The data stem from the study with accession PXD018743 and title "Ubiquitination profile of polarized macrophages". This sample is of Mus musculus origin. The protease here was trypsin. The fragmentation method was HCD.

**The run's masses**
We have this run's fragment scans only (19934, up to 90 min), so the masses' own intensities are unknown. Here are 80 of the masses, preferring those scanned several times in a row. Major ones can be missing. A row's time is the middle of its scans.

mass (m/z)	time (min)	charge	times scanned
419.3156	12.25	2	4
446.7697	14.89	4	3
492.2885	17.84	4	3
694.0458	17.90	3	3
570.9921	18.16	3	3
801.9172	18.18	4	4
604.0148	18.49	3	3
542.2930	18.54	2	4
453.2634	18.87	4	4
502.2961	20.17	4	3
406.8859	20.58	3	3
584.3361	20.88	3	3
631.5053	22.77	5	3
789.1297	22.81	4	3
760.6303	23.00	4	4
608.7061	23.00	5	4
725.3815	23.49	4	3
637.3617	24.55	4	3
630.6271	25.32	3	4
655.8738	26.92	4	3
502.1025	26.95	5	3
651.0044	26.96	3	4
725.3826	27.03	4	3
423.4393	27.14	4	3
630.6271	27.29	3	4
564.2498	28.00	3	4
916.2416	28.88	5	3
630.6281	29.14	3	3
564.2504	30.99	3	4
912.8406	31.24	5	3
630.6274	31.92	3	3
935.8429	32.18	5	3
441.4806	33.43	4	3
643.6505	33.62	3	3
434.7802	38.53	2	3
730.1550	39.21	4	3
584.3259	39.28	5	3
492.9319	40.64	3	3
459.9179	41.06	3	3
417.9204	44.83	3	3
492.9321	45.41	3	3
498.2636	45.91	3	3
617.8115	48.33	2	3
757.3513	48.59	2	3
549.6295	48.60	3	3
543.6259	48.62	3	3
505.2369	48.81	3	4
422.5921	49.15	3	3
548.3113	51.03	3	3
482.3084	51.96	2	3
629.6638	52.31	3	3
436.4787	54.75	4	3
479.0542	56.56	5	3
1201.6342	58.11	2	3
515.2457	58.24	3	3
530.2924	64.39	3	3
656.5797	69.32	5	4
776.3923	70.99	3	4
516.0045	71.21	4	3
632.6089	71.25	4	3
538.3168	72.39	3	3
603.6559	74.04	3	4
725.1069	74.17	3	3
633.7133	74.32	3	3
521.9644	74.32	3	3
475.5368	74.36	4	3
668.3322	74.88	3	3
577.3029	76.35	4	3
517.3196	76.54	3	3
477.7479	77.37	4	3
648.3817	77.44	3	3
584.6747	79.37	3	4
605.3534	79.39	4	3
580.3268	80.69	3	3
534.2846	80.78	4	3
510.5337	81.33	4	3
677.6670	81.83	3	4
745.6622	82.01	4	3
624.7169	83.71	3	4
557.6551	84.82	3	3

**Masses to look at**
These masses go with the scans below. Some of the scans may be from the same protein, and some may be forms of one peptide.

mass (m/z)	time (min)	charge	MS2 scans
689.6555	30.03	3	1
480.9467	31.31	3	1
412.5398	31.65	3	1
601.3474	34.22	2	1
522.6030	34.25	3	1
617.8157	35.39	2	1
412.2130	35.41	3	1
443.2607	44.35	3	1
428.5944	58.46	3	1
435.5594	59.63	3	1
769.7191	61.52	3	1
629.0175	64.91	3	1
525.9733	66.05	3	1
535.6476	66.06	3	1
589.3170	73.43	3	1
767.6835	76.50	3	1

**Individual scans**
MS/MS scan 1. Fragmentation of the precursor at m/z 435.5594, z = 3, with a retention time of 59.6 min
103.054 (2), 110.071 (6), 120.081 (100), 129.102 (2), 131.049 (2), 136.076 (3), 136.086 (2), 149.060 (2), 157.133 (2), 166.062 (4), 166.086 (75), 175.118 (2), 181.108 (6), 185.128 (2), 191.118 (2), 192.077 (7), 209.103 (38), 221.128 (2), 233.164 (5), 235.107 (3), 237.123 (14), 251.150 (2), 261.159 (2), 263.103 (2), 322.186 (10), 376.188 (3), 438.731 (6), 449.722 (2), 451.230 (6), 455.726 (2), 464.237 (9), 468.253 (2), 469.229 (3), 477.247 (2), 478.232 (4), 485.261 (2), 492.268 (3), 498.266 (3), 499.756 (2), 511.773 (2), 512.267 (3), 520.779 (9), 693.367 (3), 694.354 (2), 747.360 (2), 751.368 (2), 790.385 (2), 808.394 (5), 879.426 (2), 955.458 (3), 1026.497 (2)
Marked peaks: y1 +F (166.086); y2 +A (237.123); b2 +AH (209.103); b3 +I (322.186); b4 +E (451.230); b5 +K(+114.04) (693.367); b6 +D (808.394); b7 +F (955.458); b7++ (478.232); b6-H2O (790.385); b7-H2O++ (469.229); a2 (181.108); int. IA-CO (157.133); int. IA (185.128); int. FI-CO (233.164); int. DF-CO (235.107); int. HI (251.150); int. FI (261.159); int. DF (263.103); int. DFI (376.188); H immonium (110.071); F immonium (120.081)
Ranking: {"AHIEK(+114.04)DFIAF": "very high"}

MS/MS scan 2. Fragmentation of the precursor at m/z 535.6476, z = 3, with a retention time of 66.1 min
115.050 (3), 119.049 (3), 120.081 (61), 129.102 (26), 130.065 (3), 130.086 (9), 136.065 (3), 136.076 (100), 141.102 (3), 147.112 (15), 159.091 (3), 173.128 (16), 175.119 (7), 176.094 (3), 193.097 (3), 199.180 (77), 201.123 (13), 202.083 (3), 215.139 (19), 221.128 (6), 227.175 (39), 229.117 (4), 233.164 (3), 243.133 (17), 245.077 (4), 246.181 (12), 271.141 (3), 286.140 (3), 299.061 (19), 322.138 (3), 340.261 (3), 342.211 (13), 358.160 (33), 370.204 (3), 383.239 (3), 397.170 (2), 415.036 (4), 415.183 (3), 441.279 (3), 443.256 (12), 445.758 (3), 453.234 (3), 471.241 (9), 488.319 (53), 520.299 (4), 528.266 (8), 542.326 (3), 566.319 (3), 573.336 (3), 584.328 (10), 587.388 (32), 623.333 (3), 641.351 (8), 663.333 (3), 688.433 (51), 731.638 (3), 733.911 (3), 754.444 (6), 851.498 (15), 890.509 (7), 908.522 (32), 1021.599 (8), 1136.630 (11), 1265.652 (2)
Marked peaks: y1 +K (147.112); y2 +V (246.181); y3 +K(+114.04) (488.319); y4 +V (587.388); y5 +T (688.433); y6 +Y (851.498); y7 +G (908.522); y8 +L (1021.599); y9 +D (1136.630); b2 +LL (227.175); b3 +L (340.261); b5 +ED (584.328); y1-H2O (129.102); y1-NH3 (130.086); y7-H2O (890.509); y7-H2O++ (445.758); b5-H2O (566.319); a2 (199.180); int. TV-CO (173.128); int. TV (201.123); int. LE-CO (215.139); int. DL (229.117); int. LE (243.133); int. ED (245.077); int. DLG (286.140); int. GYT (322.138); int. VK(+114.04) (342.211); int. LED (358.160); int. EDLG (415.183); int. VK(+114.04)V (441.279); int. LLED (471.241); int. TVK(+114.04)V (542.326); Y immonium (136.076)
Ranking: {"LLLEDLGYTVK(+114.04)VK": "very high"}

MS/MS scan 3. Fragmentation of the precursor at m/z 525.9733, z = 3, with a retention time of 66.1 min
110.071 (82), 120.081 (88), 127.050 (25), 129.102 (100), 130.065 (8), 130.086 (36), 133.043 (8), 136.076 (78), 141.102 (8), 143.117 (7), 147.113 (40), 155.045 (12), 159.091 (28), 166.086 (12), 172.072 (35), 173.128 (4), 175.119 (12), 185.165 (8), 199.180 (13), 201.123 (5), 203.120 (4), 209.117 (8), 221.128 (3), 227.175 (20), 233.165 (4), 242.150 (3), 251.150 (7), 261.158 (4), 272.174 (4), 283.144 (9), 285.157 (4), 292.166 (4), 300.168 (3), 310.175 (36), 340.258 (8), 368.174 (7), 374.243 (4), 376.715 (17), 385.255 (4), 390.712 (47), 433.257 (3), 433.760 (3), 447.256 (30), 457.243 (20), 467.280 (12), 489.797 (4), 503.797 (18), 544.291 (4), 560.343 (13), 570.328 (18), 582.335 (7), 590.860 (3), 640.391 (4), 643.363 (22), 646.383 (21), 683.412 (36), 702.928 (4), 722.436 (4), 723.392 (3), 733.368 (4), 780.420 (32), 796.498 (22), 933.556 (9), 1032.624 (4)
Marked peaks: y1 +K (147.113); y2 +Y (310.175); y3 +F (457.243); y4 +L (570.328); y5 +L (683.412); y6 +I (796.498); y7 +H (933.556); y7++ (467.280); y8 +V (1032.624); y9++ +M (582.335); y10++ +K (646.383); y11++ +L (702.928); b2 +GN (172.072); b3 +L (285.157); b5 +KM (544.291); b6 +V (643.363); b7 +H (780.420); b7++ (390.712); b8++ +I (447.256); b9++ +L (503.797); b10++ +L (560.343); y1-H2O (129.102); y1-NH3 (130.086); y2-H2O (292.166); b2-NH3 (155.045); int. IL-CO (199.180); int. IL (227.175); int. LF-CO (233.165); int. HI (251.150); int. LF (261.158); int. ILL (340.258); int. MVH (368.174); int. LLF (374.243); H immonium (110.071); F immonium (120.081); Y immonium (136.076)
Ranking: {"GNLKMVHILLFYK": "very high"}

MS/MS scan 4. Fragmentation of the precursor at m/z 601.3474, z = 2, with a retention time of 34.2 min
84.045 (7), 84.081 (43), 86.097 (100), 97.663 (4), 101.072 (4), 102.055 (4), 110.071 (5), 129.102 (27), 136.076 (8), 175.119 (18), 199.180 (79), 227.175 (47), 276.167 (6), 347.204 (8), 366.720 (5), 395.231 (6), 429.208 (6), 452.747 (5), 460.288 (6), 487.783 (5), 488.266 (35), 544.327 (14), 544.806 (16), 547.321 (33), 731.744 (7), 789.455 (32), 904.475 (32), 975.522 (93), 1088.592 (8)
Marked peaks: y1 +R (175.119); y2 +T (276.167); y3 +A (347.204); y4 +L (460.288); y5 +S (547.321); y6 +K(+114.04) (789.455); y6++ (395.231); y7 +D (904.475); y7++ (452.747); y8 +A (975.522); y8++ (488.266); y9 +L (1088.592); y9++ (544.806); b2 +IL (227.175); a2 (199.180); int. ADK(+114.04) (429.208); L/I immonium (86.097)
Ranking: {"ILADK(+114.04)SLATR": "very high"}

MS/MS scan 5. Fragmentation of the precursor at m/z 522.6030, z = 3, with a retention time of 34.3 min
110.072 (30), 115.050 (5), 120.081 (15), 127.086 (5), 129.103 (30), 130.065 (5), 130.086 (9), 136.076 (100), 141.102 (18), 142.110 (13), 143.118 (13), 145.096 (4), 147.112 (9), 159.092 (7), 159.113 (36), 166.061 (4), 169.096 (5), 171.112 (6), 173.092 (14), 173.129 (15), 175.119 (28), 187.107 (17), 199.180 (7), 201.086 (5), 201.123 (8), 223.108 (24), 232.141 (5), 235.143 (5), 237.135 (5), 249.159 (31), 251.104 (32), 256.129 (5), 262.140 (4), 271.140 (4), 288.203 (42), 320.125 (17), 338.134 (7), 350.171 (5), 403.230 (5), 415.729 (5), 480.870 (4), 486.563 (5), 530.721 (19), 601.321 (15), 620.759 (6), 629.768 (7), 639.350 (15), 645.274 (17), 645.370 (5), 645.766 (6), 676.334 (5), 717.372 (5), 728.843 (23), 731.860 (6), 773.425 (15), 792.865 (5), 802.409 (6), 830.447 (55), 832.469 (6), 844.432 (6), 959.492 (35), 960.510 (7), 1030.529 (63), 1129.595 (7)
Marked peaks: y1 +R (175.119); y2 +I (288.203); y3 +D (403.230); y4 +K(+114.04) (645.370); y6 +GA (773.425); y7 +G (830.447); y7++ (415.729); y8 +E (959.492); y9 +A (1030.529); y10 +V (1129.595); b2 +VS (187.107); b2-H2O (169.096); b3-H2O (256.129); a2 (159.113); int. GG (115.050); int. VA-CO (143.118); int. VA (171.112); int. AE-CO (173.092); int. AE (201.086); int. SY-CO (223.108); int. SY (251.104); int. SSY-H2O (320.125); int. SSY (338.134); int. SYV (350.171); Y immonium (136.076)
Ranking: {"VSSYVAEGGAK(+114.04)DIR": "very high"}

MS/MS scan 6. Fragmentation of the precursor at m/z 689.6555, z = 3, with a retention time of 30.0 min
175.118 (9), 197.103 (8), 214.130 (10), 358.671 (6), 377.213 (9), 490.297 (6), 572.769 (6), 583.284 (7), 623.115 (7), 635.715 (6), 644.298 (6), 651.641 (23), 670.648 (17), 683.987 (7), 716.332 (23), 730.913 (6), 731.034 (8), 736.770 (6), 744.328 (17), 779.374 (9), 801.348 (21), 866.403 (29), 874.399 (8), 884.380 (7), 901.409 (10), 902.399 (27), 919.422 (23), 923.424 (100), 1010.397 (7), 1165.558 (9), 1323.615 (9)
Marked peaks: y1 +R (175.118); y3 +TT (377.213); y4 +I (490.297); y6 +C(+57.02)E (779.374); y7 +S (866.403); y8 +G (923.424); y9 +K(+114.04) (1165.558); y9++ (583.284); y11 +GT (1323.615); y16+++ (670.648); b2 +GR (214.130); b6 (744.328); b7 +G (801.348); b8 +T (902.399); b9++ +K(+114.04) (572.769); b2-NH3 (197.103); b8-H2O (884.380); a6 (716.332); a8 (874.399); p-NH3+++ (683.987)
Ranking: {"GRPC(+57.02)C(+57.02)IGTK(+114.04)GSC(+57.02)EITTR": "very high"}

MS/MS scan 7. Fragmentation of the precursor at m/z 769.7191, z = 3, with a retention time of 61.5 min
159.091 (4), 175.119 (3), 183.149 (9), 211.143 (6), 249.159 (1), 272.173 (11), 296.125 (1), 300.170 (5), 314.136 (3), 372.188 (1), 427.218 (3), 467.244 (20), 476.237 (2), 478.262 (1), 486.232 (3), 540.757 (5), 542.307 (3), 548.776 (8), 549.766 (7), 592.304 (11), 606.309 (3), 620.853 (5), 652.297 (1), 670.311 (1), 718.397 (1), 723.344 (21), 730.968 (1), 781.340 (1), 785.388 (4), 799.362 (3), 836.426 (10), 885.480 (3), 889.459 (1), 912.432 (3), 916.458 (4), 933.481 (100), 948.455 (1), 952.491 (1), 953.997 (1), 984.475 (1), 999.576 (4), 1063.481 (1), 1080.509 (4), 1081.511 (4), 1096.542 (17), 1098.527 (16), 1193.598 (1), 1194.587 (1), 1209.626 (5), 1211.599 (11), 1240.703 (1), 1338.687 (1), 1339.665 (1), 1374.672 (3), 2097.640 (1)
Marked peaks: y1 +R (175.119); y4 +TTT (478.262); y5 +N (592.304); y6 +M (723.344); y7 +I (836.426); y8 +P (933.481); y8++ (467.244); y9 +Y (1096.542); y9++ (548.776); y10 +I (1209.626); b2 +LW (300.170); b3 +K(+114.04) (542.307); b5 +EN (785.388); b8 +PSE (1098.527); b8++ (549.766); b9 +I (1211.599); b9++ (606.309); b10 +Y (1374.672); y8-NH3 (916.458); b7-H2O++ (476.237); b8-H2O (1080.509); b8-H2O++ (540.757); b9-H2O (1193.598); b9-NH3 (1194.587); a2 (272.173); int. PI-CO (183.149); int. PI (211.143); int. PSE-H2O (296.125); int. PSE (314.136); int. K(+114.04)E (372.188); int. PSEI (427.218); int. K(+114.04)EN (486.232); W immonium (159.091); b8-H2O isotope (1081.511)
Ranking: {"LWK(+114.04)ENPSEIYPIMNTTTR": "very high"}

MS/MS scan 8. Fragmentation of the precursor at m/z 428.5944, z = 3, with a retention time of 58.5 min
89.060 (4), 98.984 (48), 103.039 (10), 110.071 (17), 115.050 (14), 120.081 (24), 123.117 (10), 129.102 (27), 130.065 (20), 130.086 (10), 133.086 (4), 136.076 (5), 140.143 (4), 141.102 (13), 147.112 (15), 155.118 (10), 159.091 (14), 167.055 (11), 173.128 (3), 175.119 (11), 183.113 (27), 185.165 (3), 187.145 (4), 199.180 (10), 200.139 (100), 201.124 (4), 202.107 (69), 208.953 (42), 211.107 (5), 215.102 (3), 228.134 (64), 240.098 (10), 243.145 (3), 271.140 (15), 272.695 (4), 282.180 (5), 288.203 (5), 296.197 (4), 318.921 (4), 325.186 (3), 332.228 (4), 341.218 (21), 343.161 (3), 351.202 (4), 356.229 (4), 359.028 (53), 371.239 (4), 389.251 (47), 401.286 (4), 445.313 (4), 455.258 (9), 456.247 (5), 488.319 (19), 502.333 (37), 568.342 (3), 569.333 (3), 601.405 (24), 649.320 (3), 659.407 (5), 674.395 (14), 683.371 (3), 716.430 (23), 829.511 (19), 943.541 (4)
Marked peaks: y1 +K (147.112); y2 +K(+114.04) (389.251); y3 +I (502.333); y4 +V (601.405); y5 +D (716.430); y6 +L (829.511); b2 +NL (228.134); b3 +L (341.218); b4 +N (455.258); b5 +L (568.342); b6 +D (683.371); b9++ +VIK(+114.04) (569.333); y1-H2O (129.102); y1-NH3 (130.086); y2-H2O (371.239); b2-NH3 (211.107); a2 (200.139); int. NLD (343.161); int. LNLD (456.247)
Ranking: {"NLLNLDVIK(+114.04)K": "very high"}

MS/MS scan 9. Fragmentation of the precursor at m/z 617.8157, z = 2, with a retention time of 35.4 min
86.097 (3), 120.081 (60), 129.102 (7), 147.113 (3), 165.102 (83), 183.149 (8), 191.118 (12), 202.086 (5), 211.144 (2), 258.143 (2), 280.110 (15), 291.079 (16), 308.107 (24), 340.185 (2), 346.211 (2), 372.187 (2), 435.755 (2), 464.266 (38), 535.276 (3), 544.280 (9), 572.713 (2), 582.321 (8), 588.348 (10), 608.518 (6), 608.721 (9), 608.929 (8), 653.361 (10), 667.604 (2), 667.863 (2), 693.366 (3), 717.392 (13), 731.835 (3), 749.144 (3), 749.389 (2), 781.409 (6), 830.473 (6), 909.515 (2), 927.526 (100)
Marked peaks: y1 +K (147.113); y3 +AQ (346.211); y4 +K(+114.04) (588.348); y5 +E (717.392); y6 +L (830.473); y7 +P (927.526); y7++ (464.266); y8++ +C(+57.02) (544.280); b2 +FC(+57.02) (308.107); y1-H2O (129.102); y2-NH3 (258.143); y7-H2O (909.515); y8-H2O++ (535.276); a2 (280.110); int. PL-CO (183.149); int. PL (211.144); int. PLE (340.185); int. EK(+114.04) (372.187); int. PLEK(+114.04) (582.321); int. PLEK(+114.04)A (653.361); L/I immonium (86.097); F immonium (120.081)
Ranking: {"FC(+57.02)PLEK(+114.04)AQK": "very high"}

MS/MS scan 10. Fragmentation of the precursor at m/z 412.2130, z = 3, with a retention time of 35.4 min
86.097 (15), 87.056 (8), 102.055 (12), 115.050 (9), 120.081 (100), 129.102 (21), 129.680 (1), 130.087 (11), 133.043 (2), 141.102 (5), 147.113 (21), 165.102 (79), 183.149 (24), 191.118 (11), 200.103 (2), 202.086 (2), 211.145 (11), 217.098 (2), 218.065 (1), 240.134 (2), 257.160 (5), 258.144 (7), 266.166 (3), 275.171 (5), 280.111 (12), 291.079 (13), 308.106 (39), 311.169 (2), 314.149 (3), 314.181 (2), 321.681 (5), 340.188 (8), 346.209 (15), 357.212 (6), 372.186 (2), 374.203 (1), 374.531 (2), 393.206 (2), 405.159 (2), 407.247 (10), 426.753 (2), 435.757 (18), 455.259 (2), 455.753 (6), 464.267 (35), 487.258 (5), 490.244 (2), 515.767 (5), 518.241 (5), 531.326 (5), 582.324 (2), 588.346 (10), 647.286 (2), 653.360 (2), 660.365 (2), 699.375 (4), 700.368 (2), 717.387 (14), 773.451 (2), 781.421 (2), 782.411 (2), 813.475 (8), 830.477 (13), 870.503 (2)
Same neutral mass as scan 9, in a different charge state and at about the same time. Shared peaks include scan 9's b2, y1, y3, y4, y5, y6 and y7++.
Marked peaks: y1 +K (147.113); y2 +Q (275.171); y3 +A (346.209); y4 +K(+114.04) (588.346); y5 +E (717.387); y6 +L (830.477); y7++ +P (464.267); b2 +FC(+57.02) (308.106); b3 +P (405.159); b4 +L (518.241); b5 +E (647.286); y1-H2O (129.102); y1-NH3 (130.087); y2-H2O (257.160); y2-NH3 (258.144); y5-H2O (699.375); y5-NH3 (700.368); y7-H2O++ (455.259); y7-NH3++ (455.753); a2 (280.111); int. PL-CO (183.149); int. AQ (200.103); int. PL (211.145); int. K(+114.04)A (314.181); int. PLE (340.188); int. EK(+114.04) (372.186); int. PLEK(+114.04) (582.324); int. PLEK(+114.04)A (653.360); int. PLEK(+114.04)AQ (781.421); L/I immonium (86.097); E immonium (102.055); F immonium (120.081); C(cam) immonium (133.043)
Ranking: {"FC(+57.02)PLEK(+114.04)AQK": "very high"}

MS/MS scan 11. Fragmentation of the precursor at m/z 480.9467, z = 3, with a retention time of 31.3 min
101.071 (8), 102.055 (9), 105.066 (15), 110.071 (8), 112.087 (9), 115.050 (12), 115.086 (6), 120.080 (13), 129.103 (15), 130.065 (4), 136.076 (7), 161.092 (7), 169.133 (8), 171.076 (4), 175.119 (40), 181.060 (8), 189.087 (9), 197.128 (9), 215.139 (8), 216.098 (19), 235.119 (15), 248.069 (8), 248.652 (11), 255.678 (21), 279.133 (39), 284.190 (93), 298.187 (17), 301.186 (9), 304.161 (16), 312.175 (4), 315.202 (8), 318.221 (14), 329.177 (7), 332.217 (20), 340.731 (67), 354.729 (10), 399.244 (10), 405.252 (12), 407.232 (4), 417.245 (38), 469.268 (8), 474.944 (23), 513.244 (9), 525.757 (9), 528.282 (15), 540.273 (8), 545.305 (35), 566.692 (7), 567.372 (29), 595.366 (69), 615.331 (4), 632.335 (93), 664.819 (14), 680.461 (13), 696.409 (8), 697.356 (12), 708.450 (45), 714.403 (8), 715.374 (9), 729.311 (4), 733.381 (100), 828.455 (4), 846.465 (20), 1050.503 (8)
Marked peaks: y1 +R (175.119); y2 +E (304.161); y3 +L (417.245); y4 +Q (545.305); y5 +S (632.335); y6 +T (733.381); y7 +L (846.465); b2 +RK(+114.04) (399.244); b3++ +P (248.652); b4 +V (595.366); b4++ (298.187); b5 +L (708.450); b5++ (354.729); b6++ +T (405.252); y4-NH3 (528.282); y6-H2O (715.374); y7-H2O (828.455); a4 (567.372); p-H2O+++ (474.944); int. TS-CO (161.092); int. PV-CO (169.133); int. TS-H2O (171.076); int. TS (189.087); int. PV (197.128); int. LT (215.139); int. SQ (216.098); Q immonium (101.071); E immonium (102.055); R-NH3 immonium (112.087)
Ranking: {"RK(+114.04)PVLTSQLER": "very high"}

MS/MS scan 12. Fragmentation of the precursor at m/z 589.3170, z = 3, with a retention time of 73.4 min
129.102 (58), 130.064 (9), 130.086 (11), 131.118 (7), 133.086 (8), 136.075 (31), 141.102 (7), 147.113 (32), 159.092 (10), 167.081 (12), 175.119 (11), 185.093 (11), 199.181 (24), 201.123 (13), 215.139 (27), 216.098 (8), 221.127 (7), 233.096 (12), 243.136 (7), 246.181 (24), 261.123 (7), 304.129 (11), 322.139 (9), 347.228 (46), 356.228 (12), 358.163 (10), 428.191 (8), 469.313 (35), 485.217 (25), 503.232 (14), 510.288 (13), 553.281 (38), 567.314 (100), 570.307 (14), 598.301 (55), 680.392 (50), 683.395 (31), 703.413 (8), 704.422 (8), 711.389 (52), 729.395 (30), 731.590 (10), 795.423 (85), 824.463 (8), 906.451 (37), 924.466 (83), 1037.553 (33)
Marked peaks: y1 +K (147.113); y2 +V (246.181); y3 +T (347.228); y4 +Y (510.288); y5 +G (567.314); y6 +L (680.392); y7 +D (795.423); y8 +E (924.466); y9 +L (1037.553); b3 +EMK(+114.04) (503.232); b5 +LL (729.395); y1-H2O (129.102); y1-NH3 (130.086); y8-H2O (906.451); b3-H2O (485.217); b4-H2O (598.301); b5-H2O (711.389); b6-H2O (824.463); a2 (233.096); int. TV (201.123); int. GYT-H2O (304.129); int. GYT (322.139); int. K(+114.04)L (356.228); int. LED (358.163); int. K(+114.04)LL (469.313); Y immonium (136.075)
Ranking: {"EMK(+114.04)LLLEDLGYTVK": "very high"}

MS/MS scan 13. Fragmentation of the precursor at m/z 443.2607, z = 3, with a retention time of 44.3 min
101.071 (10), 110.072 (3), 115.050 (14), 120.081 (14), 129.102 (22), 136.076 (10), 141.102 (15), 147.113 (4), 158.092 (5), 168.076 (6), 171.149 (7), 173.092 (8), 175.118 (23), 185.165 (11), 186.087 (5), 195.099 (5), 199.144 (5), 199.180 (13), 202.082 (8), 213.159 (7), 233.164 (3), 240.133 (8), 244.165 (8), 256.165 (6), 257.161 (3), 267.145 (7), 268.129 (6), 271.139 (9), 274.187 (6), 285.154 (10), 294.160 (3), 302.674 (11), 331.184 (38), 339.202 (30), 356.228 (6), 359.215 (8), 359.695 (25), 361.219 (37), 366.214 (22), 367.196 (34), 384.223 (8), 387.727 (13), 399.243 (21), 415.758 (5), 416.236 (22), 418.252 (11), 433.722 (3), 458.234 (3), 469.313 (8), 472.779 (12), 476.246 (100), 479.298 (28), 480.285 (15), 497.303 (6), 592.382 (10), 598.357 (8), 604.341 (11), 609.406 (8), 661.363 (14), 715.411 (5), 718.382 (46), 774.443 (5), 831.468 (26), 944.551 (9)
Marked peaks: y1 +R (175.118); y2 +V (274.187); y3 +S (361.219); y4 +D (476.246); y5 +K(+114.04) (718.382); y5++ (359.695); y6 +L (831.468); y6++ (416.236); y7 +L (944.551); y7++ (472.779); b2 +QG (186.087); b3 +V (285.154); b4 +V (384.223); b5 +L (497.303); y4-H2O (458.234); b2-H2O (168.076); b3-H2O (267.145); b3-NH3 (268.129); b4-H2O (366.214); b4-NH3 (367.196); b5-H2O (479.298); b5-NH3 (480.285); b6-H2O (592.382); b7-NH3++ (418.252); a1 (101.071); a2 (158.092); a3 (257.161); a4 (356.228); a5 (469.313); int. VV-CO (171.149); int. VL-CO (185.165); int. VV (199.144); int. VL (213.159); int. GVV (256.165)
Ranking: {"QGVVLLK(+114.04)DSVR": "very high"}

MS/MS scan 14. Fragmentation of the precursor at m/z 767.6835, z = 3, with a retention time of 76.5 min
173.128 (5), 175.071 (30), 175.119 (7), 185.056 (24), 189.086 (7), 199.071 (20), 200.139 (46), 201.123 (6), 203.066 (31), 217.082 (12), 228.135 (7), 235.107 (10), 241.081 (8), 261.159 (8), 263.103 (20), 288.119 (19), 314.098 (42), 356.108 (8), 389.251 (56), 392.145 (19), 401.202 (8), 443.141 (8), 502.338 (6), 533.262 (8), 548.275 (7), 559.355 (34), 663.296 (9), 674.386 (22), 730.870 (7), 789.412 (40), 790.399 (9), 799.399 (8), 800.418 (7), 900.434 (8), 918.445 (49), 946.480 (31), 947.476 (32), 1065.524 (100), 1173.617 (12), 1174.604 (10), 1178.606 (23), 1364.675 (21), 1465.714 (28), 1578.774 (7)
Marked peaks: y2 +K(+114.04)K (389.251); y3 +I (502.338); y4 +G (559.355); y5 +D (674.386); y6 +D (789.412); y7 +E (918.445); y8 +F (1065.524); y8++ (533.262); y9 +I (1178.606); y11 +DA (1364.675); y12 +T (1465.714); y13 +L (1578.774); b2 +DS (203.066); y7-H2O (900.434); b2-H2O (185.056); b3-H2O (314.098); b4-H2O (443.141); a2 (175.071); int. SE-CO (189.086); int. SE-H2O (199.071); int. SE (217.082); int. DF-CO (235.107); int. FL (261.159); int. DF (263.103); int. TDA (288.119); int. EDF (392.145); int. LTDA (401.202)
Ranking: {"DSEEDFLTDAIFEDDGIK(+114.04)K": "very high"}

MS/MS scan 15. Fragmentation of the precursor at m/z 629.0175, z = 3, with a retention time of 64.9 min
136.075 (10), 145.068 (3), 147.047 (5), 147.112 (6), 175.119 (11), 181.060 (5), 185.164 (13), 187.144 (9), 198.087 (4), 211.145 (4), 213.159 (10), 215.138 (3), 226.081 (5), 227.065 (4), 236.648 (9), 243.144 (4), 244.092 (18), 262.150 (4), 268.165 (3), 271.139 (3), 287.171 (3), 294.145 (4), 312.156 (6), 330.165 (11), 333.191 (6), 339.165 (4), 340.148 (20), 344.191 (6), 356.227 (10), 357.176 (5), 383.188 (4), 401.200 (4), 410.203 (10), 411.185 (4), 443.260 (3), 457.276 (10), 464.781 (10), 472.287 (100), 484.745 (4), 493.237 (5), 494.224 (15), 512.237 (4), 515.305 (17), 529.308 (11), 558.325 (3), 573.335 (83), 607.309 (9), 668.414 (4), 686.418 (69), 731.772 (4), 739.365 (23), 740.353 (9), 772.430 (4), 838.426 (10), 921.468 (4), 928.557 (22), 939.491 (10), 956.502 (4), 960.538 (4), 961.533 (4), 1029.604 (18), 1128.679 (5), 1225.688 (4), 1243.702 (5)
Marked peaks: y1 +R (175.119); y2 +S (262.150); y4 +PL (472.287); y4++ (236.648); y5 +T (573.335); y5++ (287.171); y6 +L (686.418); y7 +K(+114.04) (928.557); y7++ (464.781); y8 +T (1029.604); y8++ (515.305); y9 +V (1128.679); y10 +D (1243.702); b2 +QD (244.092); b3 +L (357.176); y6-H2O (668.414); y10-H2O (1225.688); b2-H2O (226.081); b2-NH3 (227.065); b3-H2O (339.165); b3-NH3 (340.148); b4-H2O (410.203); b4-NH3 (411.185); b5-NH3 (512.237); b7-H2O (739.365); b8-H2O (838.426); int. TL-CO (187.144); int. PL (211.145); int. TL (215.138); int. TLD-H2O (312.156); int. TLD (330.165); int. TK(+114.04) (344.191); int. K(+114.04)L (356.227); int. DLAT (401.200); int. VTK(+114.04) (443.260); int. TK(+114.04)L (457.276); int. TK(+114.04)LT (558.325)
Ranking: {"QDLATLDVTK(+114.04)LTPLSR": "very high"}

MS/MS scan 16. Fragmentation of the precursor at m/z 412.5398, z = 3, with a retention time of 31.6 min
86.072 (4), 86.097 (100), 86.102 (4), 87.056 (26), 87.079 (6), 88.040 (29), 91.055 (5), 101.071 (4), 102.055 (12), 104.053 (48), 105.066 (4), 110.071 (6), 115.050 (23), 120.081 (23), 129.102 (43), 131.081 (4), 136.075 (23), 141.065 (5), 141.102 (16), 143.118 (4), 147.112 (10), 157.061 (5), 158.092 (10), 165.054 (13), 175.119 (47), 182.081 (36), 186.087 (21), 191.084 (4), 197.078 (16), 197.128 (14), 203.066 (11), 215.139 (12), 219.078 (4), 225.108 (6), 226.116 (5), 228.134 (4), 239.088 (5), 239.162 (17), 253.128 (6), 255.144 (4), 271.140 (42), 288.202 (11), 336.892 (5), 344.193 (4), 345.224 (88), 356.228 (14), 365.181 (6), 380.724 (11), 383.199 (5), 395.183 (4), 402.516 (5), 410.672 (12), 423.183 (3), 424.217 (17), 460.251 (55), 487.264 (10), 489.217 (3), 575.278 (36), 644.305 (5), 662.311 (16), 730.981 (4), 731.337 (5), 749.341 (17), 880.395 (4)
Marked peaks: y1 +R (175.119); y2 +I (288.202); y3 +G (345.224); y4 +D (460.251); y5 +D (575.278); y6 +S (662.311); y7 +S (749.341); b2 +LK(+114.04) (356.228); b3 +M (487.264); y1-NH3 (158.092); y7-H2O (731.337); b5-NH3 (644.305); int. MS-CO (191.084); int. SD (203.066); int. MS (219.078); L/I immonium (86.097); D immonium (88.040); M immonium (104.053)
Ranking: {"LK(+114.04)MSSDDGIR": "very high"}

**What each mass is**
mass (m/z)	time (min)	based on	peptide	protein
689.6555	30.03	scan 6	GRPC(+57.02)C(+57.02)IGTK(+114.04)GSC(+57.02)EITTR	Rhbdf2
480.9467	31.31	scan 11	RK(+114.04)PVLTSQLER	Aldh16a1
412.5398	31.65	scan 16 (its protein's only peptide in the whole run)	LK(+114.04)MSSDDGIR	Sntb1 (rests on one peptide)
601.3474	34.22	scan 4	ILADK(+114.04)SLATR	Psmd10
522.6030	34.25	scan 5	VSSYVAEGGAK(+114.04)DIR	Aldh16a1
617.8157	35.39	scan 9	FC(+57.02)PLEK(+114.04)AQK	Casp1
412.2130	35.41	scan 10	FC(+57.02)PLEK(+114.04)AQK	Casp1
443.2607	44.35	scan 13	QGVVLLK(+114.04)DSVR	Casp1
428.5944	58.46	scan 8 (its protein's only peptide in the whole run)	NLLNLDVIK(+114.04)K	Wdr36 (rests on one peptide)
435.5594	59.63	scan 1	AHIEK(+114.04)DFIAF	Casp1
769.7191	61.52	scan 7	LWK(+114.04)ENPSEIYPIMNTTTR	Casp1
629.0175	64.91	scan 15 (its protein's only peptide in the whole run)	QDLATLDVTK(+114.04)LTPLSR	Eif2s3y (rests on one peptide)
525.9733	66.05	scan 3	GNLKMVHILLFYK	Psmd10
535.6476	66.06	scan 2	LLLEDLGYTVK(+114.04)VK	Casp1
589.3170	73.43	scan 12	EMK(+114.04)LLLEDLGYTVK	Casp1
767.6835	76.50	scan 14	DSEEDFLTDAIFEDDGIK(+114.04)K	Casp1

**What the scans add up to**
- Scans 1, 2, 7, 9, 10, 12, 13 and 14: 7 peptides of Caspase-1 (Casp1, P29452). These scans cover residues 134-160, 187-202 and 289-328 of its 402 residues.
- Scans 3 and 4: 2 peptides of 26S proteasome non-ATPase regulatory subunit 10 (Psmd10, Q9Z2X2). These scans cover residues 26-35 and 150-162 of its 231 residues.
- Scans 5 and 11: 2 peptides of Aldehyde dehydrogenase family 16 member A1 (Aldh16a1, Q571I9). These scans cover residues 554-567 and 602-612 of its 802 residues.